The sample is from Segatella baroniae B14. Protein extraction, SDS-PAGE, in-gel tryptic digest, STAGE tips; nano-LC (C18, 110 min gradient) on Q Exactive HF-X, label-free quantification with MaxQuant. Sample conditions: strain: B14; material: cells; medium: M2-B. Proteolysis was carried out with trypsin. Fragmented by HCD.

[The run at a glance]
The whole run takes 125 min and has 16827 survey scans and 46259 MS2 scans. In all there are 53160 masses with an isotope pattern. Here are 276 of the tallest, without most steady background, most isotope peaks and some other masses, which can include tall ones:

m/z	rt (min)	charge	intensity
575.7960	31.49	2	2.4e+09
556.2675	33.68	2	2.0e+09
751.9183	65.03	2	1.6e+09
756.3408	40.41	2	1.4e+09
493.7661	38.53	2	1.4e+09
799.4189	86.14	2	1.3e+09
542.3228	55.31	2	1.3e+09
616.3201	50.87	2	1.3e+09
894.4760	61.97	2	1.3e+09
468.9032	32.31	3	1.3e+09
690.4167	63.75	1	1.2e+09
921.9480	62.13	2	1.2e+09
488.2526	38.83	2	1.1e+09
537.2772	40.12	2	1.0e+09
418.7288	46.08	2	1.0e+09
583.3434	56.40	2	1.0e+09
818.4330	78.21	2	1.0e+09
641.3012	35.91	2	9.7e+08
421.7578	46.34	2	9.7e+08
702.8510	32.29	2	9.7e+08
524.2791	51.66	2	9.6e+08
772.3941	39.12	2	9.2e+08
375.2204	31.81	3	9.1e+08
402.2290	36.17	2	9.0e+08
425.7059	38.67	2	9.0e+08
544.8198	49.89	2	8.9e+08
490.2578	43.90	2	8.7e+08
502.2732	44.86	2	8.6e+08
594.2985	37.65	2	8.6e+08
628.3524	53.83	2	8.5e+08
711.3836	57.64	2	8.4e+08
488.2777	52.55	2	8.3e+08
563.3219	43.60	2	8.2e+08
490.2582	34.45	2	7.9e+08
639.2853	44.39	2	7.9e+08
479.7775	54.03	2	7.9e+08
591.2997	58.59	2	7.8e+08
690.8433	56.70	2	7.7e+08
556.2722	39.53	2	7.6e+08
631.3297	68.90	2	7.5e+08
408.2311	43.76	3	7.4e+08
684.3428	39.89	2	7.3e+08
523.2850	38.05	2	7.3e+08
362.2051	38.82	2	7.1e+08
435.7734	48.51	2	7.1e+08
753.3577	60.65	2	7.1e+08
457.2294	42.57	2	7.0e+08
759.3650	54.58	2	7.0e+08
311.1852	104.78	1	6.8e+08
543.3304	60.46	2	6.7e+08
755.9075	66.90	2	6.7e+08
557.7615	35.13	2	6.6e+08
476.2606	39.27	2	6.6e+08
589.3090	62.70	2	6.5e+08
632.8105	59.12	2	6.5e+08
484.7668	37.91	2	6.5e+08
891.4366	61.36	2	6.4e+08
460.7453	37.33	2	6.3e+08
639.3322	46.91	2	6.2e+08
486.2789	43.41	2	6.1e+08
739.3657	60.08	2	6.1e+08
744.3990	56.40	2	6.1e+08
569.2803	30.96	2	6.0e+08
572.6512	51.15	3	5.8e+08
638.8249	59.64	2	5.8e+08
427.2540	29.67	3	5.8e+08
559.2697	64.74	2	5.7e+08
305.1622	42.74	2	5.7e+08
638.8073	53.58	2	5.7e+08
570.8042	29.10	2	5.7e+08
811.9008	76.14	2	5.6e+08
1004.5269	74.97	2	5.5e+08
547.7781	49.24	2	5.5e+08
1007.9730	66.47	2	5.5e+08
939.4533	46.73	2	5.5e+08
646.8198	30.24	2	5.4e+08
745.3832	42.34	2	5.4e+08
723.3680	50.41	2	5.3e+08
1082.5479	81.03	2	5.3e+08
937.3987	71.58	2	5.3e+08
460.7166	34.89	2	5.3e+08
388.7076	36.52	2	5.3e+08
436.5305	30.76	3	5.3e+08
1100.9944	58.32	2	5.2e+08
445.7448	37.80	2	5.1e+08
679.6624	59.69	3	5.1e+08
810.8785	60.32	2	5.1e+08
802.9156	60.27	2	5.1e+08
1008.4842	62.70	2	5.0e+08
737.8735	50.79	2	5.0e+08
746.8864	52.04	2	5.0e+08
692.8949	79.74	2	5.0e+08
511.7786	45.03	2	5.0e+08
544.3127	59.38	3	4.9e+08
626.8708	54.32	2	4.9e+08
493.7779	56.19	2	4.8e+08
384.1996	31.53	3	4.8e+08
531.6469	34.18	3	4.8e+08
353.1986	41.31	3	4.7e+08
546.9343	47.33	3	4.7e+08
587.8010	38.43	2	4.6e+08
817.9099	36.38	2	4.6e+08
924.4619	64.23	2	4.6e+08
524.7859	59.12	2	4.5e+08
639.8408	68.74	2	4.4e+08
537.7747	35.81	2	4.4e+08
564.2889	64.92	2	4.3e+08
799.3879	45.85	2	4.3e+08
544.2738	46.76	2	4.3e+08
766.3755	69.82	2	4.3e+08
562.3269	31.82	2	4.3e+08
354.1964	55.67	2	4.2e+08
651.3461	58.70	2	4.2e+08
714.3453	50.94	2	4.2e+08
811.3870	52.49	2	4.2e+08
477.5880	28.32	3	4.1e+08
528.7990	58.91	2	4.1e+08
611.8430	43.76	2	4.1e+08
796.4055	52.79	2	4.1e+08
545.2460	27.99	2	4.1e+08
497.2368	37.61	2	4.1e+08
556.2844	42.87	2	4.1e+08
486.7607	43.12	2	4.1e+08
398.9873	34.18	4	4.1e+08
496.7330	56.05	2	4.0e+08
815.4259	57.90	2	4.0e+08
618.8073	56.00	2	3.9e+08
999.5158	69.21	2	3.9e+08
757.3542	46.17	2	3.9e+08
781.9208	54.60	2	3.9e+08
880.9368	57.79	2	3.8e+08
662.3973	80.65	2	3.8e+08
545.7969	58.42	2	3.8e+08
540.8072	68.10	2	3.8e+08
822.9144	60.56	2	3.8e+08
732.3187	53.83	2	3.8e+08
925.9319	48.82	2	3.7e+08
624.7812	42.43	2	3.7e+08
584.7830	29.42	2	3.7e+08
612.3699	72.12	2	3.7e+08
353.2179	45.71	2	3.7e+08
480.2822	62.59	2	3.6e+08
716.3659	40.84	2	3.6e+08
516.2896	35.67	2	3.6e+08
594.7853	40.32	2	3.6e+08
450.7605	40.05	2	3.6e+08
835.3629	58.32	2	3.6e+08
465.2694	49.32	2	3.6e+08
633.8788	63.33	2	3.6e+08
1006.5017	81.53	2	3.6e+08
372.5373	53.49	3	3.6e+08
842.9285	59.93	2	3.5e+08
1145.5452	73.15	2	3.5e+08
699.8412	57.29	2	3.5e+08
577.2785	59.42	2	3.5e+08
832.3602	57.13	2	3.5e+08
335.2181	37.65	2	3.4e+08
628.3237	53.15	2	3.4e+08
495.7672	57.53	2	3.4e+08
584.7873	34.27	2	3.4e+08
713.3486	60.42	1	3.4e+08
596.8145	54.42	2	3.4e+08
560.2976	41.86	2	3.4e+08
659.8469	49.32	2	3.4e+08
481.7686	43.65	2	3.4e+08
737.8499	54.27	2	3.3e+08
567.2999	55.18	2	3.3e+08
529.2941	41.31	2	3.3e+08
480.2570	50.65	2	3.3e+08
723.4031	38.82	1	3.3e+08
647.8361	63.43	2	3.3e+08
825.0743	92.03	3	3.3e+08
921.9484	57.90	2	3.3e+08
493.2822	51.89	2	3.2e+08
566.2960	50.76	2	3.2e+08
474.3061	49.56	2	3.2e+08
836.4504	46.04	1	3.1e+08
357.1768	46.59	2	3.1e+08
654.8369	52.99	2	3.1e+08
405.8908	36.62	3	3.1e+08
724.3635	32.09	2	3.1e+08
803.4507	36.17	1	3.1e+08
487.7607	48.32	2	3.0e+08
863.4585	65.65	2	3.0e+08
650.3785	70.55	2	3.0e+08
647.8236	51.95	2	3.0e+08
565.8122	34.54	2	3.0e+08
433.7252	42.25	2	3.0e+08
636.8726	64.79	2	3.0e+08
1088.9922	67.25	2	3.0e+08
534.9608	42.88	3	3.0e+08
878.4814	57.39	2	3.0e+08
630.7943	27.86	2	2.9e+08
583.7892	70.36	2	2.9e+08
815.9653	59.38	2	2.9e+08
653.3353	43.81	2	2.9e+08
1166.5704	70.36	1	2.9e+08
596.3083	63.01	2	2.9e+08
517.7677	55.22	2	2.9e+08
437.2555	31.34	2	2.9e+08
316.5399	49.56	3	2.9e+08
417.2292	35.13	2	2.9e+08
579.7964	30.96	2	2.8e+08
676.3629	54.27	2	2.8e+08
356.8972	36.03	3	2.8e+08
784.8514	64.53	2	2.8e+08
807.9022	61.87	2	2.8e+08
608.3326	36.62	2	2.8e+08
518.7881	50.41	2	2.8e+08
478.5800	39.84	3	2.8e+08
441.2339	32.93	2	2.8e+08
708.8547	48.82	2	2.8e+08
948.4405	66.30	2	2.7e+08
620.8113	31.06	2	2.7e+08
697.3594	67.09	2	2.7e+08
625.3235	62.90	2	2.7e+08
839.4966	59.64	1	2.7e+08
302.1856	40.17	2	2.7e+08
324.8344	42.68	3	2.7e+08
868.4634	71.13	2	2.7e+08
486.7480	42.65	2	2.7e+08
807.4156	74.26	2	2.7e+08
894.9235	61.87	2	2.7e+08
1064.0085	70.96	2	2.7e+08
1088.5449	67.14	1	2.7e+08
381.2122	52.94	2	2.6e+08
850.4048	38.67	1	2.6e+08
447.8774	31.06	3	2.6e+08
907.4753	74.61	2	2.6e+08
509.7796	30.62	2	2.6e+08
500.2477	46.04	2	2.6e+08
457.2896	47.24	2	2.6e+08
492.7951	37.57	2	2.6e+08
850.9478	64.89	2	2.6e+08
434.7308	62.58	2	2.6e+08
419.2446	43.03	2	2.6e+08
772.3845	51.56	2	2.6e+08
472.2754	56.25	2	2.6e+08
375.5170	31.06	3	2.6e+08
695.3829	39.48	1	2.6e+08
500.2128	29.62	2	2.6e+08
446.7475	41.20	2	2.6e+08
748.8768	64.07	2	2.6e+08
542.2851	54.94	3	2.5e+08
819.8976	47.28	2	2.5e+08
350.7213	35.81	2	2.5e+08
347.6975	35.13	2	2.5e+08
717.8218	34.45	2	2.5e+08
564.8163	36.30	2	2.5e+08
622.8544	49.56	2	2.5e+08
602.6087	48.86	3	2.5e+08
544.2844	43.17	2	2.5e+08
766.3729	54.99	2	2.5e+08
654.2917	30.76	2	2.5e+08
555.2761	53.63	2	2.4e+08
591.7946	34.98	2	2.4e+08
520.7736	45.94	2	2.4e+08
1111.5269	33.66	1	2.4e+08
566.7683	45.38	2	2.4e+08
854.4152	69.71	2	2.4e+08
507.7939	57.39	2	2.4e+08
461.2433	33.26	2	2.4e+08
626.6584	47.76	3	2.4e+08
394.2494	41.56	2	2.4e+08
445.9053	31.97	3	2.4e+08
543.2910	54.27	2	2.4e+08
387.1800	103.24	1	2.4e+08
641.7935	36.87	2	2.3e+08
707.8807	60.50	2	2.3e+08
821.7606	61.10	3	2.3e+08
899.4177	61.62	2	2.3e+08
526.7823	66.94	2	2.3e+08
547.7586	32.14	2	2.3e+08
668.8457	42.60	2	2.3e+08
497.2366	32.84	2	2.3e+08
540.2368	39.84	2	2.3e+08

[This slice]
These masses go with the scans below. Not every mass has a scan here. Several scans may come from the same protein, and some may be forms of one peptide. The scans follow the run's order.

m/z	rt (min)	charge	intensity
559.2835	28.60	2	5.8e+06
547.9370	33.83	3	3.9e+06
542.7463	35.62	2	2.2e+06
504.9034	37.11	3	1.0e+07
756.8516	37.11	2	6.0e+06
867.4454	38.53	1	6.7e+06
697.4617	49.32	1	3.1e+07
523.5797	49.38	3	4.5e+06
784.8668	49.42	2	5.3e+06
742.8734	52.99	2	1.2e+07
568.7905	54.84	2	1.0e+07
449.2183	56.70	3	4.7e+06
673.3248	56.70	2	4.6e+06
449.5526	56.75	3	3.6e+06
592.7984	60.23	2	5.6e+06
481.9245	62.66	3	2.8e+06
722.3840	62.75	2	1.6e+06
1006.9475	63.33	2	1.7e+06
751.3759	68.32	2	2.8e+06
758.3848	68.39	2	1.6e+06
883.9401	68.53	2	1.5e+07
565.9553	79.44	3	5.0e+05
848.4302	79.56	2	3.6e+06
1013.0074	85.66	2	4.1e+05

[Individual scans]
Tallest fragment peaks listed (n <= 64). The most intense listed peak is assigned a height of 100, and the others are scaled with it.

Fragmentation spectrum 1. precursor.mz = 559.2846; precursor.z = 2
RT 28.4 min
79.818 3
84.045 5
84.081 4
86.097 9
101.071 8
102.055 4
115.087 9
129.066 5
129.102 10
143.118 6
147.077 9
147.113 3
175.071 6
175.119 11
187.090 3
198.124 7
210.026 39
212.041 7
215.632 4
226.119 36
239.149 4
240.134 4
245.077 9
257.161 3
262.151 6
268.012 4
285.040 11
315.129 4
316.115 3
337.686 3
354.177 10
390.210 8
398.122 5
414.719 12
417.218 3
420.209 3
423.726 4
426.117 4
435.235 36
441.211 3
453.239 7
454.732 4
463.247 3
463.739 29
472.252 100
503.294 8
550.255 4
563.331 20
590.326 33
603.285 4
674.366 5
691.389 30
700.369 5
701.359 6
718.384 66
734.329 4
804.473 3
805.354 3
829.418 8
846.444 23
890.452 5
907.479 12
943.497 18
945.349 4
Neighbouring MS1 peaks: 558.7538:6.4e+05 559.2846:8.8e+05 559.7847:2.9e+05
Possible sequences:
#1 SSPQQSLQSR [99%]
Fragment matches: 472.252 y8++ | 718.384 y6+ | 226.119 PQ internal | 590.326 y5+ | 463.739 y8-NH3++ | 846.444 y7+ | 943.497 y8+ | 414.719 y7-H2O++ | 175.119 y1+ | 354.177 PQQ internal | 86.097 imm(L/I) | 147.077 a2+ | 829.418 y7-NH3+ | 503.294 y4+ | 390.210 y3+ | 101.071 imm(Q) | 198.124 PQ-CO internal | 262.151 y2+ | 701.359 y6-NH3+ | 175.071 b2+ | 700.369 y6-H2O+ | 84.045 imm(Q-NH3) | 423.726 y7++ | 463.247 y8-H2O++ | 441.211 SPQQ internal

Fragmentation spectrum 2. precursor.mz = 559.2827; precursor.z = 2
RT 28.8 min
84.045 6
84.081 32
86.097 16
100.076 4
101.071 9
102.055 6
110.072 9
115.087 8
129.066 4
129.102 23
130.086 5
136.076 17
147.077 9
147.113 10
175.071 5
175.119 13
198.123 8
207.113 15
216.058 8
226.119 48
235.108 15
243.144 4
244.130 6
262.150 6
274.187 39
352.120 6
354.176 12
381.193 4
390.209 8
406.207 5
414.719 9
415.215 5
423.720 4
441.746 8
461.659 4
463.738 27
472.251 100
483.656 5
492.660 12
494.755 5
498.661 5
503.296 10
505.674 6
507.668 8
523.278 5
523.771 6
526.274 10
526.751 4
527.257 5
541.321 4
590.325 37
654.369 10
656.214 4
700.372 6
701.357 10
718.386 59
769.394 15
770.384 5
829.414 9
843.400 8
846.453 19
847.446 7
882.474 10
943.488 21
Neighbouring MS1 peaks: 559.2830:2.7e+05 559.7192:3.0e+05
Same precursor as scan 1 and at about the same time. Recurring here: scan 1's y3+, y4+, y5+, y6+, y7+, y7++, y8+ and y8++.
Possible sequences:
#1 SSPQQSLQSR [99%]
Fragment matches: 472.251 y8++ | 718.386 y6+ | 226.119 PQ internal | 590.325 y5+ | 463.738 y8-NH3++ | 943.488 y8+ | 846.453 y7+ | 86.097 imm(L/I) | 175.119 y1+ | 354.176 PQQ internal | 503.296 y4+ | 701.357 y6-NH3+ | 829.414 y7-NH3+ | 414.719 y7-H2O++ | 101.071 imm(Q) | 147.077 a2+ | 390.209 y3+ | 198.123 PQ-CO internal | 262.150 y2+ | 700.372 y6-H2O+ | 244.130 a3+ | 84.045 imm(Q-NH3) | 175.071 b2+ | 415.215 y7-NH3++ | 423.720 y7++

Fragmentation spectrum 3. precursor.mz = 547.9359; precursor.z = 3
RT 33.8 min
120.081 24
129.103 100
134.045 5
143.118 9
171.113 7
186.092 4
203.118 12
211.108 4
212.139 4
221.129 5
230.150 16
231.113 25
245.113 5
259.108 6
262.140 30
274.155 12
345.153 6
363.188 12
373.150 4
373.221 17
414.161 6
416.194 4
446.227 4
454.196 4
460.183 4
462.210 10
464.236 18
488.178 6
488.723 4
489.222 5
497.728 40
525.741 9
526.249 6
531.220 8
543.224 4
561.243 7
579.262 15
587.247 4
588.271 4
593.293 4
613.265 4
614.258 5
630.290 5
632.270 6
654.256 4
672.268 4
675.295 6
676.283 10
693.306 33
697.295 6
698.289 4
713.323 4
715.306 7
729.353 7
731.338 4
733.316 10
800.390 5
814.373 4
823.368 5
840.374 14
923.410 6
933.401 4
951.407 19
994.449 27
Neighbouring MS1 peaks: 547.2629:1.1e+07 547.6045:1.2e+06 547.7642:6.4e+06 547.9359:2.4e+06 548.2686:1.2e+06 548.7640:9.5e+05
Possible sequences:
#1 KYTAEFTATTNHEK at M+1 [60%]
Fragment matches: 129.103 y1-H2O+ | 120.081 imm(F) | 274.155 b2-H2O+ | 729.353 y6+ | 800.390 y7+ | 593.293 b5+

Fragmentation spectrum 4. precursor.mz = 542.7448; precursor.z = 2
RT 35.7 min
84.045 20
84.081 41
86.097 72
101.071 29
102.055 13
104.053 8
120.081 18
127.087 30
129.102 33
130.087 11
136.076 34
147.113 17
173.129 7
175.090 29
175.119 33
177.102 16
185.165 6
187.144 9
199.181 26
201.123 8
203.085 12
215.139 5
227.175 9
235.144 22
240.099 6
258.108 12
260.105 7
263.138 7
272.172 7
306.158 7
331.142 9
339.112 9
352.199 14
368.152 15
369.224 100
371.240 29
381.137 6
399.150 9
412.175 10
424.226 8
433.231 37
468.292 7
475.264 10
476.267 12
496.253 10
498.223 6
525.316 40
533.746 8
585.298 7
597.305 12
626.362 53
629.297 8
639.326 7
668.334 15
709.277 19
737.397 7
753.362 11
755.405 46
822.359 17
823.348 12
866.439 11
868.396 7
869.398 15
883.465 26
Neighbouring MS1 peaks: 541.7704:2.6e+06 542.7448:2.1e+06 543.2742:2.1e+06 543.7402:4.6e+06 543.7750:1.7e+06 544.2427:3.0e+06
Possible sequences:
#1 VYLGC(+71.04)NC(+57.02)GK [30%]
Fragment matches: 86.097 imm(L/I) | 84.081 imm(K-NH3) | 136.076 imm(Y) | 129.102 y1-H2O+ | 235.144 a2+ | 709.277 y6+ | 147.113 y1+ | 822.359 y7+ | 130.087 y1-NH3+ | 533.746 precursor-H2O++ | 263.138 b2+

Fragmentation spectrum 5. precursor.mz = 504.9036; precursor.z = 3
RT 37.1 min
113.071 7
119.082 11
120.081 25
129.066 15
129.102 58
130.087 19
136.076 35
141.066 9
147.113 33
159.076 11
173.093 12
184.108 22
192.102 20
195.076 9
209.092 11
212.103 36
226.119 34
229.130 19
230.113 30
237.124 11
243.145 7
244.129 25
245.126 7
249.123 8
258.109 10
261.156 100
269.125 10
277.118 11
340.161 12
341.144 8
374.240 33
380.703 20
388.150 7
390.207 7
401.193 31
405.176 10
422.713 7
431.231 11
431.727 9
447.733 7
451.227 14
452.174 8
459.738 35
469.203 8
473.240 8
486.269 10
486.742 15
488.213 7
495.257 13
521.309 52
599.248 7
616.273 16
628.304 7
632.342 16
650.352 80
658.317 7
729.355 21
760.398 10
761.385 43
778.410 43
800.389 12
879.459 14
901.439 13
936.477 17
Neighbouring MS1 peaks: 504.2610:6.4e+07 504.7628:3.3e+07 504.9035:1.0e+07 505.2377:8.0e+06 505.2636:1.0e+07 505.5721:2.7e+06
Possible sequences:
#1 YTAEFTATTNHEK [90%]
Fragment matches: 129.102 y1-H2O+ | 136.076 imm(Y) | 147.113 y1+ | 120.081 imm(F) | 729.355 y6+ | 130.087 y1-NH3+ | 451.227 y8++ | 901.439 y8+ | 800.389 y7+ | 237.124 a2+ | 628.304 y5+
Another precursor seems to contribute: AGTQEFINK (2+), giving 129.066 b2+ | 230.113 b3+ | 261.156 y2+ | 374.240 y3+ | 521.309 y4+ | 650.352 y5+ | 778.410 y6+ | 879.459 y7+ | 936.477 y8+

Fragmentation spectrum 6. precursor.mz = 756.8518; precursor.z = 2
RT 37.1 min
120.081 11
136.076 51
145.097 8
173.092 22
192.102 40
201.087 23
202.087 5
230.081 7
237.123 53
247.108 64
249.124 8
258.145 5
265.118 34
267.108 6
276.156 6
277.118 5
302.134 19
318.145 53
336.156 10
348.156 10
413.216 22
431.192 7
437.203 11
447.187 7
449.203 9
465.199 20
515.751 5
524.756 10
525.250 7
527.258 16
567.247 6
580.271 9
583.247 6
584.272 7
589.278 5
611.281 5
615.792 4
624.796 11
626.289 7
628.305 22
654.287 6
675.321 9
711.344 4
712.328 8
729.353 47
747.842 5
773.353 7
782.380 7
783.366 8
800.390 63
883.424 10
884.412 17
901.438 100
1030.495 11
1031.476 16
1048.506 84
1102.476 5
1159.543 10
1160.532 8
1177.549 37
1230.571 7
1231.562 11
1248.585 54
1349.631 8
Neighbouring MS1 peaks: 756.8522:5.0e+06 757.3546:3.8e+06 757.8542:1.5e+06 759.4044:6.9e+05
The same neutral mass as scan 5, in a different charge state and at about the same time. Recurring here: that scan's y5+, y6+, y7+ and y8+.
Possible sequences:
#1 YTAEFTATTNHEK [99%]
Fragment matches: 901.438 y8+ | 1048.506 y9+ | 247.108 b2-H2O+ | 800.390 y7+ | 1248.585 y11+ | 318.145 b3-H2O+ | 237.123 a2+ | 136.076 imm(Y) | 729.353 y6+ | 1177.549 y10+ | 265.118 b2+ | 201.087 AE internal | 413.216 y3+ | 628.305 y5+ | 173.092 TA internal | 465.199 b4+ | 302.134 TAE internal | 884.412 y8-NH3+ | 527.258 y4+ | 1031.476 y9-NH3+ | 624.796 y11++ | 120.081 imm(F) | 437.203 a4+ | 1030.495 y9-H2O+ | 1231.562 y11-NH3+ | 524.756 y9++ | 336.156 b3+ | 883.424 y8-H2O+ | 348.156 AEF internal | 1159.543 y10-H2O+ | 449.203 TAEF internal | 580.271 y10-H2O++ | 675.321 y12++ | 783.366 y7-NH3+ | 712.328 y6-NH3+ | 145.097 TA-CO internal | 249.124 FT internal | 1349.631 y12+ | 1160.532 y10-NH3+ | 447.187 b4-H2O+ | 1230.571 y11-H2O+ | 782.380 y7-H2O+ | 276.156 y2+ | 267.108 HE internal | 611.281 y5-NH3+ | 258.145 y2-H2O+ | 589.278 y10++ | 747.842 precursor-H2O++ | 515.751 y9-H2O++ | 277.118 EF internal | 711.344 y6-H2O+ | 615.792 y11-H2O++

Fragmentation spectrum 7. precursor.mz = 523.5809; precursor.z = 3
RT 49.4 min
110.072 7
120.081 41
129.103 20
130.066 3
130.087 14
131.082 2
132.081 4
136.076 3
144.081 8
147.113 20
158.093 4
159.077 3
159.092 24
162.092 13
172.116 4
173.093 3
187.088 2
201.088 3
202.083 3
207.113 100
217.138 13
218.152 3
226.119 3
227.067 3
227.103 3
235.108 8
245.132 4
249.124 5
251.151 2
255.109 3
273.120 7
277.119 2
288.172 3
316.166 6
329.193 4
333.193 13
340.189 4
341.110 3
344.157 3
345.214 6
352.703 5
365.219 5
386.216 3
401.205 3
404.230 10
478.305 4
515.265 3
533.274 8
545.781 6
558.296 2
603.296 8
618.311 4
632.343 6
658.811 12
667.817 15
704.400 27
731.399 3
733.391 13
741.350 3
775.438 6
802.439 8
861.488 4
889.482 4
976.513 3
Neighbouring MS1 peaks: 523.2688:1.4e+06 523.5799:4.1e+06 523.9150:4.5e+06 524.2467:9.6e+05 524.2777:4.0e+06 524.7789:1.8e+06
Possible sequences:
#1 SFEDNDKTVEAWK [99%]
Fragment matches: 207.113 a2+ | 120.081 imm(F) | 159.092 imm(W) | 129.103 y1-H2O+ | 147.113 y1+ | 667.817 y11++ | 130.087 y1-NH3+ | 333.193 y2+ | 733.391 y6+ | 658.811 y11-H2O++ | 404.230 y3+ | 533.274 y4+ | 235.108 b2+ | 603.296 y10++ | 316.166 y2-NH3+ | 632.343 y5+ | 545.781 y9++ | 249.124 FE-CO internal | 861.488 y7+ | 976.513 y8+ | 741.350 y12++ | 201.088 EA internal | 401.205 TVEA internal | 515.265 y4-H2O+ | 173.093 EA-CO internal | 277.119 FE internal

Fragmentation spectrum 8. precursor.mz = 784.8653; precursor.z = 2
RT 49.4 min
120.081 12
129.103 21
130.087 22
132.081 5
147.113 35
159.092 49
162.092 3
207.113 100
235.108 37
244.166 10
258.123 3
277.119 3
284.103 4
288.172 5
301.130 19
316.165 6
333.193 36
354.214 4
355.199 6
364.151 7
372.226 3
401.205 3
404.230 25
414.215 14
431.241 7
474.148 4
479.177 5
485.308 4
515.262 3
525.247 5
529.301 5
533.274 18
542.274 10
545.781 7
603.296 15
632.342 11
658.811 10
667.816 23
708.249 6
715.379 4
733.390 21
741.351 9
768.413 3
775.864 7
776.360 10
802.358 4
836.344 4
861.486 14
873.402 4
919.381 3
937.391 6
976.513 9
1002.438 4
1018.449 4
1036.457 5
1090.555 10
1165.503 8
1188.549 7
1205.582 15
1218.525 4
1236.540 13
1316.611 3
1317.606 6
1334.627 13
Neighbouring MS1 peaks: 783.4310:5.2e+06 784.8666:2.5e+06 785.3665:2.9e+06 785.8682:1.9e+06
Same neutral mass as scan 7, at another charge and at about the same time. The peaks in common include that scan's y5+, y6+, y7+, y8+, y9++, y10++, y11++ and y12++.
Possible sequences:
#1 SFEDNDKTVEAWK [99%]
Fragment matches: 207.113 a2+ | 159.092 imm(W) | 235.108 b2+ | 333.193 y2+ | 147.113 y1+ | 404.230 y3+ | 667.816 y11++ | 130.087 y1-NH3+ | 129.103 y1-H2O+ | 733.390 y6+ | 533.274 y4+ | 1205.582 y10+ | 603.296 y10++ | 861.486 y7+ | 1236.540 b11+ | 1334.627 y11+ | 120.081 imm(F) | 632.342 y5+ | 658.811 y11-H2O++ | 1090.555 y9+ | 776.360 precursor-NH3++ | 741.351 y12++ | 976.513 y8+ | 1165.503 b10+ | 364.151 b3+ | 545.781 y9++ | 431.241 y7++ | 1188.549 y10-NH3+ | 775.864 precursor-H2O++ | 937.391 b8+ | 316.165 y2-NH3+ | 708.249 b6+ | 1317.606 y11-NH3+ | 479.177 b4+ | 1036.457 b9+ | 1018.449 b9-H2O+ | 1218.525 b11-H2O+ | 715.379 y6-H2O+ | 474.148 EDND internal | 836.344 b7+ | 277.119 FE internal | 258.123 AW internal | 919.381 b8-H2O+ | 1316.611 y11-H2O+ | 401.205 TVEA internal | 515.262 y4-H2O+

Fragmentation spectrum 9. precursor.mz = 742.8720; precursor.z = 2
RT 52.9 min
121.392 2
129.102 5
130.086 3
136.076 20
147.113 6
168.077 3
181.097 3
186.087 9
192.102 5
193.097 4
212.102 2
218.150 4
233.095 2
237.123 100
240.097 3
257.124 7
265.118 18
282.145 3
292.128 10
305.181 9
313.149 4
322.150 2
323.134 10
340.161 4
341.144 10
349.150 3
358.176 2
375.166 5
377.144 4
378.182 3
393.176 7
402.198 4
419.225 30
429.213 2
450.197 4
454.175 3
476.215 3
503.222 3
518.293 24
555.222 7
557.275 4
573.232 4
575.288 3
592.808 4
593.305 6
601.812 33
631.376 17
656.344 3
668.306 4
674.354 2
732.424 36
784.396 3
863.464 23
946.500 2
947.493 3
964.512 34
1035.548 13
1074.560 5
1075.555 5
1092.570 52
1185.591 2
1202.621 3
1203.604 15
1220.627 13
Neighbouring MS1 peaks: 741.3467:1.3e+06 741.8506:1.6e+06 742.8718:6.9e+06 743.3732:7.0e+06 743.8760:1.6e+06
Possible sequences:
#1 TYQGATMTLVNSAK [99%]
Fragment matches: 237.123 a2+ | 1092.570 y11+ | 732.424 y7+ | 964.512 y9+ | 601.812 y12-H2O++ | 419.225 y4+ | 518.293 y5+ | 863.464 y8+ | 136.076 imm(Y) | 265.118 b2+ | 631.376 y6+ | 1203.604 y12-NH3+ | 1035.548 y10+ | 1220.627 y12+ | 292.128 YQ internal | 186.087 QG internal | 305.181 y3+ | 257.124 QGA internal | 393.176 b3+ | 147.113 y1+ | 1075.555 y11-H2O+ isotope | 1074.560 y11-H2O+ | 375.166 b3-H2O+ | 129.102 y1-H2O+ | 402.198 y4-NH3+ | 450.197 b4+ | 218.150 y2+ | 1202.621 y12-H2O+ | 349.150 YQG internal | 130.086 y1-NH3+ | 503.222 b5-H2O+ | 947.493 y9-NH3+ | 946.500 y9-H2O+ | 233.095 TM internal

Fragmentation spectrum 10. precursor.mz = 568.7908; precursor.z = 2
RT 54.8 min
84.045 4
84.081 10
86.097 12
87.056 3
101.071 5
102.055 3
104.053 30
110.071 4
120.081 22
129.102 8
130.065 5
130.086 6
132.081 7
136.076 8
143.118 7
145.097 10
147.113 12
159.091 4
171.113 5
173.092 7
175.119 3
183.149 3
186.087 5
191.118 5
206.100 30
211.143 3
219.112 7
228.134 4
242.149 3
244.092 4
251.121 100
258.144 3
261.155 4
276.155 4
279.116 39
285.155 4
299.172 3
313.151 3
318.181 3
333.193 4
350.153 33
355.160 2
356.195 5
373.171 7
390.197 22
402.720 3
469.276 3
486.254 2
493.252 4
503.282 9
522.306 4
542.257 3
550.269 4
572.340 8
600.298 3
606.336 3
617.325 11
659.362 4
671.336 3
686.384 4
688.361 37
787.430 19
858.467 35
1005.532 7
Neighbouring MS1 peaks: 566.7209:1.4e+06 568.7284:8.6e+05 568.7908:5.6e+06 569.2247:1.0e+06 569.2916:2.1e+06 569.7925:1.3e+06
Possible sequences:
#1 MFAVANINEK [99%]
Fragment matches: 251.121 a2+ | 279.116 b2+ | 688.361 y6+ | 858.467 y8+ | 350.153 b3+ | 104.053 imm(M) | 390.197 y3+ | 120.081 imm(F) | 787.430 y7+ | 86.097 imm(L/I) | 147.113 y1+ | 617.325 y5+ | 84.081 imm(K-NH3) | 503.282 y4+ | 129.102 y1-H2O+ | 143.118 AV-CO internal | 219.112 FA internal | 373.171 y3-NH3+ | 1005.532 y9+ | 130.086 y1-NH3+ | 186.087 AN internal | 171.113 AV internal | 191.118 FA-CO internal | 356.195 AVAN internal | 285.155 VAN internal | 276.155 y2+ | 84.045 imm(E-H2O) | 244.092 NE internal | 299.172 ANI internal | 671.336 y6-NH3+ | 258.144 y2-H2O+ | 318.181 FAV internal | 600.298 y5-NH3+ | 242.149 AVA internal | 102.055 imm(E) | 87.056 imm(N) | 486.254 y4-NH3+
Another precursor seems to contribute: LNHQITPLVNPSQIK (3+), giving 228.134 b2+ | 493.252 b4+ | 572.340 y5+ | 606.336 b5+ | 686.384 y6+

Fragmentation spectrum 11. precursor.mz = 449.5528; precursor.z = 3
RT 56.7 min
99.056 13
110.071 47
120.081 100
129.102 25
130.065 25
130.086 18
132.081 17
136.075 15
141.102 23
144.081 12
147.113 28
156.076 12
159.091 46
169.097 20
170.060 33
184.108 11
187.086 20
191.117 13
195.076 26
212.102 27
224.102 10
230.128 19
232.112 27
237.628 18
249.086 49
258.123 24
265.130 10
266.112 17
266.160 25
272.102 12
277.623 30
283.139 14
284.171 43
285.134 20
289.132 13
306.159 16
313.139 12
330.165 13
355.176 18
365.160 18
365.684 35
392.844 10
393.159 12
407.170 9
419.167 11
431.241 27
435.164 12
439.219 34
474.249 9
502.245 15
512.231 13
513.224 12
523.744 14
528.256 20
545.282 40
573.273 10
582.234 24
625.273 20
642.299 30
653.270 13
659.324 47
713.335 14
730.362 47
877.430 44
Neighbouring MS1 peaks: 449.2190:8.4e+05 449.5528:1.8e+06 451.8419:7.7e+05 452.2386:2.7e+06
Possible sequences:
#1 NPAWFANNFHK at M+1 [99%]
Fragment matches: 120.081 imm(F) | 110.071 imm(H) | 730.362 y6+ | 659.324 y5+ | 159.091 imm(W) | 877.430 y7+ | 284.171 y2+ | 545.282 y4+ | 365.684 y6++ | 439.219 y7++ | 642.299 y5-NH3+ | 147.113 y1+ | 431.241 y3+ | 212.102 b2+ | 195.076 b2-NH3+ | 129.102 y1-H2O+ | 266.160 y2-H2O+ | 258.123 AW internal | 141.102 PA-CO internal | 285.134 FH internal | 169.097 PA internal | 528.256 y4-NH3+ | 230.128 AW-CO internal | 130.086 y1-NH3+ | 355.176 y8+++ | 266.112 b3-NH3+ | 502.245 PAWF internal | 523.744 y8-NH3++ | 713.335 y6-NH3+ | 283.139 b3+ | 330.165 y5++ | 184.108 a2+ | 265.130 b3-H2O+

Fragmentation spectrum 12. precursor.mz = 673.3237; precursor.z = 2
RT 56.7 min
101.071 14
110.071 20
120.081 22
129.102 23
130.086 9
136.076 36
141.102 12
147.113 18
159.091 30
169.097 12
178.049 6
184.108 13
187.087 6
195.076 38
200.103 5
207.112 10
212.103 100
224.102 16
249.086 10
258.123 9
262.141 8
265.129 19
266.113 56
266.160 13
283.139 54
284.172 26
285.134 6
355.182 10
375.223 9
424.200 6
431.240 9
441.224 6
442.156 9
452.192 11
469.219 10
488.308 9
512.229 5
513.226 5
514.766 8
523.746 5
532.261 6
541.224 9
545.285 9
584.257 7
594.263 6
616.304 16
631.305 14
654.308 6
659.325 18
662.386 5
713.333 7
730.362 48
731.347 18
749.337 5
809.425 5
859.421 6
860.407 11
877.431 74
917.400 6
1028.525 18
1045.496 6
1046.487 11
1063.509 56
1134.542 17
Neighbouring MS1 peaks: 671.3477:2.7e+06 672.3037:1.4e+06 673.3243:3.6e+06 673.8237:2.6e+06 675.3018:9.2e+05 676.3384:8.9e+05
Possible sequences:
#1 NPAWFANNFHK [99%]
Fragment matches: 212.103 b2+ | 877.431 y7+ | 1063.509 y8+ | 266.113 b3-NH3+ | 283.139 b3+ | 730.362 y6+ | 195.076 b2-NH3+ | 159.091 imm(W) | 284.172 y2+ | 129.102 y1-H2O+ | 120.081 imm(F) | 110.071 imm(H) | 265.129 b3-H2O+ | 659.325 y5+ | 147.113 y1+ | 1134.542 y9+ | 616.304 y10++ | 184.108 a2+ | 266.160 y2-H2O+ | 169.097 PA internal | 141.102 PA-CO internal | 452.192 b4-NH3+ | 1046.487 y8-NH3+ | 860.407 y7-NH3+ | 469.219 b4+ | 130.086 y1-NH3+ | 258.123 AW internal | 431.240 y3+ | 545.285 y4+ | 713.333 y6-NH3+ | 441.224 a4+ | 285.134 FH internal | 532.261 y8++ | 523.746 y8-NH3++

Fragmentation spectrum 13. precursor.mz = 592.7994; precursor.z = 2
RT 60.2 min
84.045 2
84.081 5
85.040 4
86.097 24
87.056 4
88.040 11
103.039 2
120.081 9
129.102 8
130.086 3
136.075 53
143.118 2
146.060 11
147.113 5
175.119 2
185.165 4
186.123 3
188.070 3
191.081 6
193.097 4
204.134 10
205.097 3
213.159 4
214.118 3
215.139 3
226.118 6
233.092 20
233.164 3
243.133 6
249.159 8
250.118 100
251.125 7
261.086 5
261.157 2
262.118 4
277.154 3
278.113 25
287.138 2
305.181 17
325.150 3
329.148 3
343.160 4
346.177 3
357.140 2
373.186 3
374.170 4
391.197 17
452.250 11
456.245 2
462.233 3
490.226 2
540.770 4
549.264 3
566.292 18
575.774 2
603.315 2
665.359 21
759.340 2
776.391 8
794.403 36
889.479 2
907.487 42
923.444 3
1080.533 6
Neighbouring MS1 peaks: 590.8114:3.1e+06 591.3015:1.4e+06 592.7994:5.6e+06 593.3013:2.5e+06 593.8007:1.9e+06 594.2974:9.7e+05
Possible sequences:
#1 NYLEVNFTGK [99%]
Fragment matches: 250.118 a2+ | 136.075 imm(Y) | 907.487 y8+ | 794.403 y7+ | 278.113 b2+ | 86.097 imm(L/I) | 665.359 y6+ | 566.292 y5+ | 391.197 b3+ | 305.181 y3+ | 452.250 y4+ | 204.134 y2+ | 120.081 imm(F) | 776.391 y7-H2O+ | 129.102 y1-H2O+ | 249.159 YL-CO internal | 243.133 LE internal | 147.113 y1+ | 261.086 b2-NH3+ | 84.081 imm(K-NH3) | 374.170 b3-NH3+ | 343.160 EVN internal | 262.118 NF internal | 87.056 a1+ | 373.186 b3-H2O+ | 325.150 EVN-H2O internal | 462.233 VNFT internal | 549.264 y5-NH3+ | 215.139 LE-CO internal | 277.154 YL internal | 186.123 y2-H2O+ | 130.086 y1-NH3+ | 214.118 VN internal | 84.045 imm(E-H2O) | 889.479 y8-H2O+ | 490.226 EVNF internal | 456.245 LEVN internal

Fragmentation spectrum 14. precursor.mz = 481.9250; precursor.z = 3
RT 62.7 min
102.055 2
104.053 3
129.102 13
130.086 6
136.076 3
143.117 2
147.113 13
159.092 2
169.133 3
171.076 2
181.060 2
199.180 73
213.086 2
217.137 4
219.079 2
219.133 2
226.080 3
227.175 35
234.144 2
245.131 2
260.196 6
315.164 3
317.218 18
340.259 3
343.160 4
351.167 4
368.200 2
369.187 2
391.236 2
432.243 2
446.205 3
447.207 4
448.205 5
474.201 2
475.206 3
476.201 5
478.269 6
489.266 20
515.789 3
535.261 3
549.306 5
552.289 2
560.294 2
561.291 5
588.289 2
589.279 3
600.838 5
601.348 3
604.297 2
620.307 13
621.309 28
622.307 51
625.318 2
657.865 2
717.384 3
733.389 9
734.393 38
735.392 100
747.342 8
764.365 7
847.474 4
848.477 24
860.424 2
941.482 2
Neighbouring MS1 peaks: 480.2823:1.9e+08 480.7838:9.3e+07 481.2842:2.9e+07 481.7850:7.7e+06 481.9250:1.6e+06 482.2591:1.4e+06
Possible sequences:
#1 ENGLRPDLASMLK [90%]
Fragment matches: 147.113 y1+ | 129.102 y1-H2O+ | 764.365 b7-H2O+ | 130.086 y1-NH3+ | 478.269 y4+ | 260.196 y2+ | 600.838 y11++ | 549.306 y5+ | 104.053 imm(M) | 226.080 b2-H2O+ | 515.789 y9++ | 102.055 a1+ | 657.865 y12++ | 552.289 b5-H2O+ | 391.236 y3+

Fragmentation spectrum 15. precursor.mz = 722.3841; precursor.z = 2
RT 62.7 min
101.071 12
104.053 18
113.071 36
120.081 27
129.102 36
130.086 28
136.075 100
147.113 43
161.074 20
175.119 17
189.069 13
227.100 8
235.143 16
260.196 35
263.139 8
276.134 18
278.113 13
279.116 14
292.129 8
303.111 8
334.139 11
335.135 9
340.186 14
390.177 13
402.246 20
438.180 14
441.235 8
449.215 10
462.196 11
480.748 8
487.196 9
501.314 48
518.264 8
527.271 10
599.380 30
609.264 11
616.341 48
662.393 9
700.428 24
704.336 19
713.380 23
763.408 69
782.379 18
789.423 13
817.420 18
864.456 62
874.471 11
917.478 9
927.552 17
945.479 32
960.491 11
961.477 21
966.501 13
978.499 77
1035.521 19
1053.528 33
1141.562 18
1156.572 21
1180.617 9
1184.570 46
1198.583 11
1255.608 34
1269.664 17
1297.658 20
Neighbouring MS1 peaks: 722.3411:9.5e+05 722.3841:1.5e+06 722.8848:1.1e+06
Possible sequences:
#1 ENGLRPDLASMLK [99%]
Fragment matches: 1184.570 b11+ | 147.113 y1+ | 129.102 y1-H2O+ | 260.196 y2+ | 1053.528 b10+ | 130.086 y1-NH3+ | 713.380 precursor-H2O++ | 1156.572 a11+ | 1297.658 b12+ | 1035.521 b10-H2O+ | 104.053 imm(M) | 782.379 b7+ | 1269.664 a12+ | 966.501 b9+ | 874.471 y8+ | 527.271 b10++ | 662.393 y6+ | 518.264 b10-H2O++
Another precursor seems to contribute: GMGGYNTFDVNLR (2+), giving 175.119 y1+ | 189.069 b2+ | 303.111 b4+ | 402.246 y3+ | 501.314 y4+ | 616.341 y5+ | 763.408 y6+ | 864.456 y7+ | 978.499 y8+ | 1141.562 y9+ | 1198.583 y10+ | 1255.608 y11+

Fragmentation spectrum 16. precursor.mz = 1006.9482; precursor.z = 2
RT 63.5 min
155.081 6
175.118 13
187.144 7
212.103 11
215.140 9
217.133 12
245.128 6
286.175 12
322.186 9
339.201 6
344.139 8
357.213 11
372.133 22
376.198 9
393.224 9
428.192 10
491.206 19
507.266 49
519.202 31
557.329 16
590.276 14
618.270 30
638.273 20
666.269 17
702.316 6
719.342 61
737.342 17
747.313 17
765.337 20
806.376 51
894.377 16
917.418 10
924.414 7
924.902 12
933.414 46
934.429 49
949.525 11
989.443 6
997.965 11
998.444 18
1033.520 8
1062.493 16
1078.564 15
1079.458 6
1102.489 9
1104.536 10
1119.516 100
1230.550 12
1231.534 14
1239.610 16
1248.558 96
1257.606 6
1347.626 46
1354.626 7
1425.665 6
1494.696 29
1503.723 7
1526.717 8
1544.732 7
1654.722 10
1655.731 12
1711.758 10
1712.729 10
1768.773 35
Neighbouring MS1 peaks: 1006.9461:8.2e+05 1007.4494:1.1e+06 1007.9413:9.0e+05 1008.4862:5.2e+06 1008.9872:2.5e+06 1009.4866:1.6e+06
Possible sequences:
#1 FPGGC(+57.02)FVEGQQSPDNAFR [99%]
Fragment matches: 1119.516 y10+ | 1248.558 y11+ | 719.342 y6+ | 806.376 y7+ | 507.266 y4+ | 934.429 y8+ | 1347.626 y12+ | 933.414 y17++ | 1768.773 y16+ | 519.202 b5+ | 618.270 PGGC(+57.02)FV internal | 1494.696 y13+ | 372.133 PGGC(+57.02) internal | 765.337 b7+ | 638.273 a6+ | 491.206 a5+ | 737.342 a7+ | 666.269 b6+ | 1062.493 y9+ | 894.377 b8+ | 1231.534 y11-NH3+ | 175.118 y1+ | 217.133 a2+ | 1655.731 y14+ isotope | 1230.550 y11-H2O+ | 924.902 y17-NH3++ | 212.103 PGG internal | 1711.758 y15+ | 1654.722 y14+ | 917.418 y8-NH3+ | 393.224 y3+ | 1102.489 y10-NH3+ | 322.186 y2+ | 376.198 y3-NH3+ | 924.414 y17-H2O++ | 245.128 b2+ | 1079.458 b10+ | 702.316 y6-NH3+ | 155.081 PG internal

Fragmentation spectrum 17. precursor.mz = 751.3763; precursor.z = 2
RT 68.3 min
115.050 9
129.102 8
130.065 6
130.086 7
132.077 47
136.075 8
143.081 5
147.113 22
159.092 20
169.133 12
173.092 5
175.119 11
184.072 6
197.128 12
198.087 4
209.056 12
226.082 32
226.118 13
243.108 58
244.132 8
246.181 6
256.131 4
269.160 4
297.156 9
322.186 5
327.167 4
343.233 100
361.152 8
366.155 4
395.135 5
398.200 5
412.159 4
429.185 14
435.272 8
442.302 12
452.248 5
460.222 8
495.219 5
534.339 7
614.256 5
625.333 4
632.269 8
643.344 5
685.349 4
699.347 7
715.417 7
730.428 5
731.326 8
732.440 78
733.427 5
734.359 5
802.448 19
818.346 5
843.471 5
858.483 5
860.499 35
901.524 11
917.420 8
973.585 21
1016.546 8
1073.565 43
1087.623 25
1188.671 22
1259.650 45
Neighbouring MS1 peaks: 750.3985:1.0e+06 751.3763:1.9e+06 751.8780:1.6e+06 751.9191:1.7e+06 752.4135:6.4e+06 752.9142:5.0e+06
Possible sequences:
#1 NQWGDVSC(+57.02)LVPVK [99%]
Fragment matches: 343.233 y3+ | 243.108 b2+ | 1259.650 y11+ | 1073.565 y10+ | 226.082 b2-NH3+ | 147.113 y1+ | 159.092 imm(W) | 802.448 y7+ | 429.185 b3+ | 442.302 y4+ | 169.133 VP-CO internal | 197.128 VP internal | 901.524 y8+ | 460.222 VSC(+57.02)L internal | 129.102 y1-H2O+ | 1016.546 y9+ | 361.152 SC(+57.02)L internal | 130.086 y1-NH3+ | 715.417 y6+ | 246.181 y2+ | 685.349 y12-H2O++ | 412.159 b3-NH3+
Another precursor seems to contribute: AATATNLQPTVLFR (2+), giving 143.081 b2+ | 175.119 y1+ | 322.186 y2+ | 435.272 y3+ | 534.339 y4+ | 643.344 b7+ | 732.440 y6+ | 860.499 y7+ | 973.585 y8+ | 1087.623 y9+ | 1188.671 y10+

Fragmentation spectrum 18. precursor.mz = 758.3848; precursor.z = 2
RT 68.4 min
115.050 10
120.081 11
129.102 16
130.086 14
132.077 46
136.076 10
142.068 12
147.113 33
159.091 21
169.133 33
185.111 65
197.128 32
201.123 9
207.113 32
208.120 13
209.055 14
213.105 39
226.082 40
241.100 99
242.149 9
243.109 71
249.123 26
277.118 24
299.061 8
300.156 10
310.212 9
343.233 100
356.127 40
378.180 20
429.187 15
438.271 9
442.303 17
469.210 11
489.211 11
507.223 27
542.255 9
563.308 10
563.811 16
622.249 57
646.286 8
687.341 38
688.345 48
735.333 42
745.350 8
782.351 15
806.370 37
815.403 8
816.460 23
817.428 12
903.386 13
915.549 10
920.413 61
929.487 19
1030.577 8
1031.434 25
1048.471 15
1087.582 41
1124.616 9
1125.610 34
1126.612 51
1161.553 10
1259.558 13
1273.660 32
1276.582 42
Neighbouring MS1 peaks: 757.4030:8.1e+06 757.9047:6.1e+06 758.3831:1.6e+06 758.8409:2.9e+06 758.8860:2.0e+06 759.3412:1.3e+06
Compared with scan 17, the neutral mass is about 14.02 Da heavier. Recurring here: scan 17's b2+, b3+, y1+, y3+ and y4+. Shifted by that mass: that scan's y7+ to 816.460, y10+ to 1087.582, y11+ to 1273.660.
Possible sequences:
#1 NQWGDVSC(+71.04)LVPVK [70%]
Fragment matches: 343.233 y3+ | 243.109 b2+ | 1087.582 y10+ | 226.082 b2-NH3+ | 147.113 y1+ | 1273.660 y11+ | 816.460 y7+ | 159.091 imm(W) | 442.303 y4+ | 129.102 y1-H2O+ | 429.187 b3+ | 130.086 y1-NH3+ | 310.212 LVP internal

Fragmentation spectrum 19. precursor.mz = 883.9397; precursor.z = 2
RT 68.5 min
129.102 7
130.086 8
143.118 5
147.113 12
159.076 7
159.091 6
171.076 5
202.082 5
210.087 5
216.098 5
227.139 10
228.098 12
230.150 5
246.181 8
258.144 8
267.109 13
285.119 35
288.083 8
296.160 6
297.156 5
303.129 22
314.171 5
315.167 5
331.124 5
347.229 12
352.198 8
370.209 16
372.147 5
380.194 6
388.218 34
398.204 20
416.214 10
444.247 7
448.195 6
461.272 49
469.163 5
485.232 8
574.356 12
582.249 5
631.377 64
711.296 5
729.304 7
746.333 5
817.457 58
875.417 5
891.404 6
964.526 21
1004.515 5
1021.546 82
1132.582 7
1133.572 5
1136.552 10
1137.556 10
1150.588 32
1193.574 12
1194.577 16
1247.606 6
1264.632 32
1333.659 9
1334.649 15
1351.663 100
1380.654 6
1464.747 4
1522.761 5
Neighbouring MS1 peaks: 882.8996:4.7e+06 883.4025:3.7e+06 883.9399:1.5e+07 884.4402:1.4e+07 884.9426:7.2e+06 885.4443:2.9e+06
Possible sequences:
#1 GTSGISNEGFWGINTVK [99%]
Fragment matches: 1351.663 y12+ | 1021.546 y9+ | 631.377 y6+ | 817.457 y7+ | 461.272 y4+ | 285.119 b4-H2O+ | 388.218 a5+ | 1264.632 y11+ | 1150.588 y10+ | 303.129 b4+ | 964.526 y8+ | 398.204 b5-H2O+ | 147.113 y1+ | 574.356 y5+ | 228.098 b3-H2O+ | 347.229 y3+ | 416.214 b5+ | 1333.659 y12-H2O+ | 246.181 y2+ | 130.086 y1-NH3+ | 258.144 SGI internal | 485.232 b6-H2O+ | 1132.582 y10-H2O+ | 444.247 y4-NH3+ | 729.304 b8-NH3+ | 129.102 y1-H2O+ | 159.076 b2+ | 159.091 imm(W) | 448.195 GFWG internal | 1247.606 y11-NH3+ | 1133.572 y10-NH3+ | 315.167 ISN internal | 216.098 NT internal | 1004.515 y9-NH3+ | 331.124 SNE internal | 297.156 ISN-H2O internal | 875.417 precursor-NH3++ | 746.333 b8+ | 202.082 SN internal | 1464.747 y13+

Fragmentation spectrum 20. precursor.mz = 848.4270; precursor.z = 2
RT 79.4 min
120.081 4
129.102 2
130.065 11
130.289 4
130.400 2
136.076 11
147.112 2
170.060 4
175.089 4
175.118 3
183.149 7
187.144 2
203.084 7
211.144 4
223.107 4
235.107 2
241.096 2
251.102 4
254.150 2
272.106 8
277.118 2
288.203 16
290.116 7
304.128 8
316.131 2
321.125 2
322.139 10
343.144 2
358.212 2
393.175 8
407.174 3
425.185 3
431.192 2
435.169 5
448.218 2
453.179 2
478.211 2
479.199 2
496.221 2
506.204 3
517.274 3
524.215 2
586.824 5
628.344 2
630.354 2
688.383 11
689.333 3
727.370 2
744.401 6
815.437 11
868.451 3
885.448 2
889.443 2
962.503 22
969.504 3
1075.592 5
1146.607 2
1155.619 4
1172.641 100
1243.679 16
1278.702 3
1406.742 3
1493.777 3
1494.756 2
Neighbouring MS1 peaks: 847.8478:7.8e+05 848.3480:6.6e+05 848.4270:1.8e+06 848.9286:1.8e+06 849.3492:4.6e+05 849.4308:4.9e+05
Possible sequences:
#1 MASYAPIFANLNDLR [99%]
Fragment matches: 1172.641 y10+ | 962.503 y8+ | 288.203 y2+ | 1243.679 y11+ | 815.437 y7+ | 136.076 imm(Y) | 322.139 ASY internal | 393.175 ASYA internal | 272.106 b3-H2O+ | 304.128 ASY-H2O internal | 203.084 b2+ | 183.149 PI-CO internal | 290.116 b3+ | 744.401 y6+ | 586.824 y10++ | 1075.592 y9+ | 435.169 b4-H2O+ | 211.144 PI internal | 223.107 SY-CO internal | 175.089 a2+ | 251.102 SY internal | 1155.619 y10-NH3+ | 120.081 imm(F) | 425.185 a4+ | 1406.742 y12+ | 175.118 y1+ | 517.274 y4+ | 1493.777 y13+ | 506.204 b5-H2O+ | 235.107 YA internal | 630.354 y5+ | 496.221 a5+ | 524.215 b5+ | 358.212 PIF internal | 453.179 b4+ | 727.370 y6-NH3+

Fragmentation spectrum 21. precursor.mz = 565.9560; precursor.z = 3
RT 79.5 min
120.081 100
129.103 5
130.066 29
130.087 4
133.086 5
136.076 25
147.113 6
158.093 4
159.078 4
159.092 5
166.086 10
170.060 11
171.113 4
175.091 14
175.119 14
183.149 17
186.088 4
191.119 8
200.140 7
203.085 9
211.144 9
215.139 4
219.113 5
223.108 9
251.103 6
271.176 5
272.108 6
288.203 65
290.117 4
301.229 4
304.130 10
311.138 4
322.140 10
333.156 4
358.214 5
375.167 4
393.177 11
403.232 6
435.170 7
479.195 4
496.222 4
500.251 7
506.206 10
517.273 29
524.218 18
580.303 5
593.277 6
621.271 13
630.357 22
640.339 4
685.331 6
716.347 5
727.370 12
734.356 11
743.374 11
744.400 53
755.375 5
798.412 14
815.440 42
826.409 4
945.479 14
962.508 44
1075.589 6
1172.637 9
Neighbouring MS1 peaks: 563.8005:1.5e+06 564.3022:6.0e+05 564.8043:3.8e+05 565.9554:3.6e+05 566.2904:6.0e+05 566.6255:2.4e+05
Same neutral mass as scan 20, in a different charge state and at about the same time. Shared peaks include scan 20's y2+, y4+, y5+, y6+, y7+, y8+, y9+ and y10+.
Possible sequences:
#1 MASYAPIFANLNDLR [99%]
Fragment matches: 120.081 imm(F) | 288.203 y2+ | 744.400 y6+ | 962.508 y8+ | 815.440 y7+ | 517.273 y4+ | 136.076 imm(Y) | 630.357 y5+ | 524.218 b5+ | 183.149 PI-CO internal | 175.119 y1+ | 175.091 a2+ | 798.412 y7-NH3+ | 945.479 y8-NH3+ | 621.271 b6+ | 727.370 y6-NH3+ | 734.356 b7+ | 393.177 ASYA internal | 304.130 ASY-H2O internal | 322.140 ASY internal | 506.206 b5-H2O+ | 211.144 PI internal | 203.085 b2+ | 1172.637 y10+ | 223.108 SY-CO internal | 191.119 FA-CO internal | 435.170 b4-H2O+ | 500.251 y4-NH3+ | 1075.589 y9+ | 272.108 b3-H2O+ | 403.232 y3+ | 251.103 SY internal | 593.277 a6+ | 716.347 b7-H2O+ | 219.113 FA internal | 358.214 PIF internal | 271.176 y2-NH3+ | 186.088 AN internal | 333.156 FAN internal | 158.093 y1-NH3+ | 496.222 a5+ | 290.117 b3+ | 159.078 AS internal

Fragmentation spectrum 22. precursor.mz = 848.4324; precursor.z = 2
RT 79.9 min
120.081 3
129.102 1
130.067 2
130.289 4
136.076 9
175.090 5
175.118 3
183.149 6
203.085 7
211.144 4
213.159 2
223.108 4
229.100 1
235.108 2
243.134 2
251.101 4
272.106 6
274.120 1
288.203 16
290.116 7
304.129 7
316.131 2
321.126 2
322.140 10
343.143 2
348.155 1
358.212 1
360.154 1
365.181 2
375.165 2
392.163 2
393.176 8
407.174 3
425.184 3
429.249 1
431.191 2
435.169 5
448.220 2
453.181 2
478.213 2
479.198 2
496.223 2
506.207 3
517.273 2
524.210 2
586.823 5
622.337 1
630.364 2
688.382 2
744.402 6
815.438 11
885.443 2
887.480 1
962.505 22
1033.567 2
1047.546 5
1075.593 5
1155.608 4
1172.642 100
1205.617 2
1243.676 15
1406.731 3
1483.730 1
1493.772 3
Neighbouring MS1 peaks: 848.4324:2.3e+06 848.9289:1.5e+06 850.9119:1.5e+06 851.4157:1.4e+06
Same neutral mass as scan 21, at another charge and at about the same time. The peaks in common include that scan's y2+, y4+, y5+, y6+, y7+, y8+, y9+ and y10+.
Possible sequences:
#1 MASYAPIFANLNDLR [99%]
Fragment matches: 1172.642 y10+ | 962.505 y8+ | 288.203 y2+ | 1243.676 y11+ | 815.438 y7+ | 322.140 ASY internal | 136.076 imm(Y) | 393.176 ASYA internal | 203.085 b2+ | 304.129 ASY-H2O internal | 290.116 b3+ | 272.106 b3-H2O+ | 744.402 y6+ | 183.149 PI-CO internal | 1075.593 y9+ | 435.169 b4-H2O+ | 175.090 a2+ | 586.823 y10++ | 223.108 SY-CO internal | 211.144 PI internal | 1155.608 y10-NH3+ | 251.101 SY internal | 1493.772 y13+ | 175.118 y1+ | 425.184 a4+ | 506.207 b5-H2O+ | 1406.731 y12+ | 120.081 imm(F) | 453.181 b4+ | 630.364 y5+ | 496.223 a5+ | 517.273 y4+ | 524.210 b5+ | 235.108 YA internal | 358.212 PIF internal | 622.337 y11++ | 429.249 APIF internal

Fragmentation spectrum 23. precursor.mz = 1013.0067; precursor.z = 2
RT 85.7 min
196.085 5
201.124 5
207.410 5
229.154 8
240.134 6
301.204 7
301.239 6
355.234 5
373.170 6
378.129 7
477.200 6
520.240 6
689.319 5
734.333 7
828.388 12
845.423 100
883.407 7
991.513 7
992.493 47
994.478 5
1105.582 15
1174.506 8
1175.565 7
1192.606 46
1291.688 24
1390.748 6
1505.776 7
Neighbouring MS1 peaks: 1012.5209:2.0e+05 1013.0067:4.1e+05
Possible sequences:
#1 GTVDFDVVSLFPPTFNNR [90%]
Fragment matches: 845.423 y7+ | 992.493 y8+ | 1192.606 y10+ | 1291.688 y11+ | 1105.582 y9+ | 828.388 y7-NH3+ | 1505.776 y13+ | 1175.565 y10-NH3+ | 734.333 b7+ | 378.129 DFD internal | 1390.748 y12+ | 520.240 b5+ | 373.170 b4+ | 477.200 VDFD internal | 240.134 b3-H2O+ | 201.124 TV internal

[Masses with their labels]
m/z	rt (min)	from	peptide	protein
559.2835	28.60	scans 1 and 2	SSPQQSLQSR	Putative lipoprotein (D8DSX0)
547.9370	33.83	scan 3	KYTAEFTATTNHEK at M+1 (uncertain)	non-reducing end alpha-L-arabinofuranosidase (D8E0G9), if the peptide is right
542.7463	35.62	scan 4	VYLGC(+71.04)NC(+57.02)GK (only a guess)	non-reducing end alpha-L-arabinofuranosidase (D8E0G9), if the peptide is right
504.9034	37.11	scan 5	YTAEFTATTNHEK	non-reducing end alpha-L-arabinofuranosidase (D8E0G9)
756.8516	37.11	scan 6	YTAEFTATTNHEK	non-reducing end alpha-L-arabinofuranosidase (D8E0G9)
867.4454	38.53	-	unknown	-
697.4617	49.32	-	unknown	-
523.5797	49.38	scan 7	SFEDNDKTVEAWK	non-reducing end alpha-L-arabinofuranosidase (D8E0G9)
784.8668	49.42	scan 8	SFEDNDKTVEAWK	non-reducing end alpha-L-arabinofuranosidase (D8E0G9)
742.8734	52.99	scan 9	TYQGATMTLVNSAK	non-reducing end alpha-L-arabinofuranosidase (D8E0G9)
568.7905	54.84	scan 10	MFAVANINEK	non-reducing end alpha-L-arabinofuranosidase (D8E0G9)
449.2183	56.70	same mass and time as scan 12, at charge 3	NPAWFANNFHK	non-reducing end alpha-L-arabinofuranosidase (D8E0G9)
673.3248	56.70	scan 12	NPAWFANNFHK	non-reducing end alpha-L-arabinofuranosidase (D8E0G9)
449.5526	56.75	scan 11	NPAWFANNFHK at M+1	non-reducing end alpha-L-arabinofuranosidase (D8E0G9)
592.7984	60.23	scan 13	NYLEVNFTGK	non-reducing end alpha-L-arabinofuranosidase (D8E0G9)
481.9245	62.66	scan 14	ENGLRPDLASMLK	non-reducing end alpha-L-arabinofuranosidase (D8E0G9)
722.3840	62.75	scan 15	ENGLRPDLASMLK	non-reducing end alpha-L-arabinofuranosidase (D8E0G9)
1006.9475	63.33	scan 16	FPGGC(+57.02)FVEGQQSPDNAFR	non-reducing end alpha-L-arabinofuranosidase (D8E0G9)
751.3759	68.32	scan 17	NQWGDVSC(+57.02)LVPVK	Putative lipoprotein (D8DSX0)
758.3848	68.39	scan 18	NQWGDVSC(+71.04)LVPVK (uncertain)	Putative lipoprotein (D8DSX0), if the peptide is right
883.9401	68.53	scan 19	GTSGISNEGFWGINTVK	non-reducing end alpha-L-arabinofuranosidase (D8E0G9)
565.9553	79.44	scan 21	MASYAPIFANLNDLR	non-reducing end alpha-L-arabinofuranosidase (D8E0G9)
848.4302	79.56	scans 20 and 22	MASYAPIFANLNDLR	non-reducing end alpha-L-arabinofuranosidase (D8E0G9)
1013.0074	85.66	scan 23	GTVDFDVVSLFPPTFNNR	non-reducing end alpha-L-arabinofuranosidase (D8E0G9)

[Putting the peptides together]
- Scans 1, 2 and 17: 2 peptides of Putative lipoprotein (PBR_1372, D8DSX0, Segatella baroniae). These scans cover residues 29-38 and 104-116 of its 116 residues. Scan 18 may belong here too.
- Scans 5, 6, 7, 8, 9, 10, 11, 12, 13, 14, 15, 16, 19, 20, 21, 22 and 23: 11 peptides of non-reducing end alpha-L-arabinofuranosidase (PBR_0794, D8E0G9, Segatella baroniae). These scans cover residues 64-90, 99-125, 155-164, 172-184, 195-225, 234-251, 421-431 and 481-495 of its 803 residues. Scans 3 and 4 may belong here too.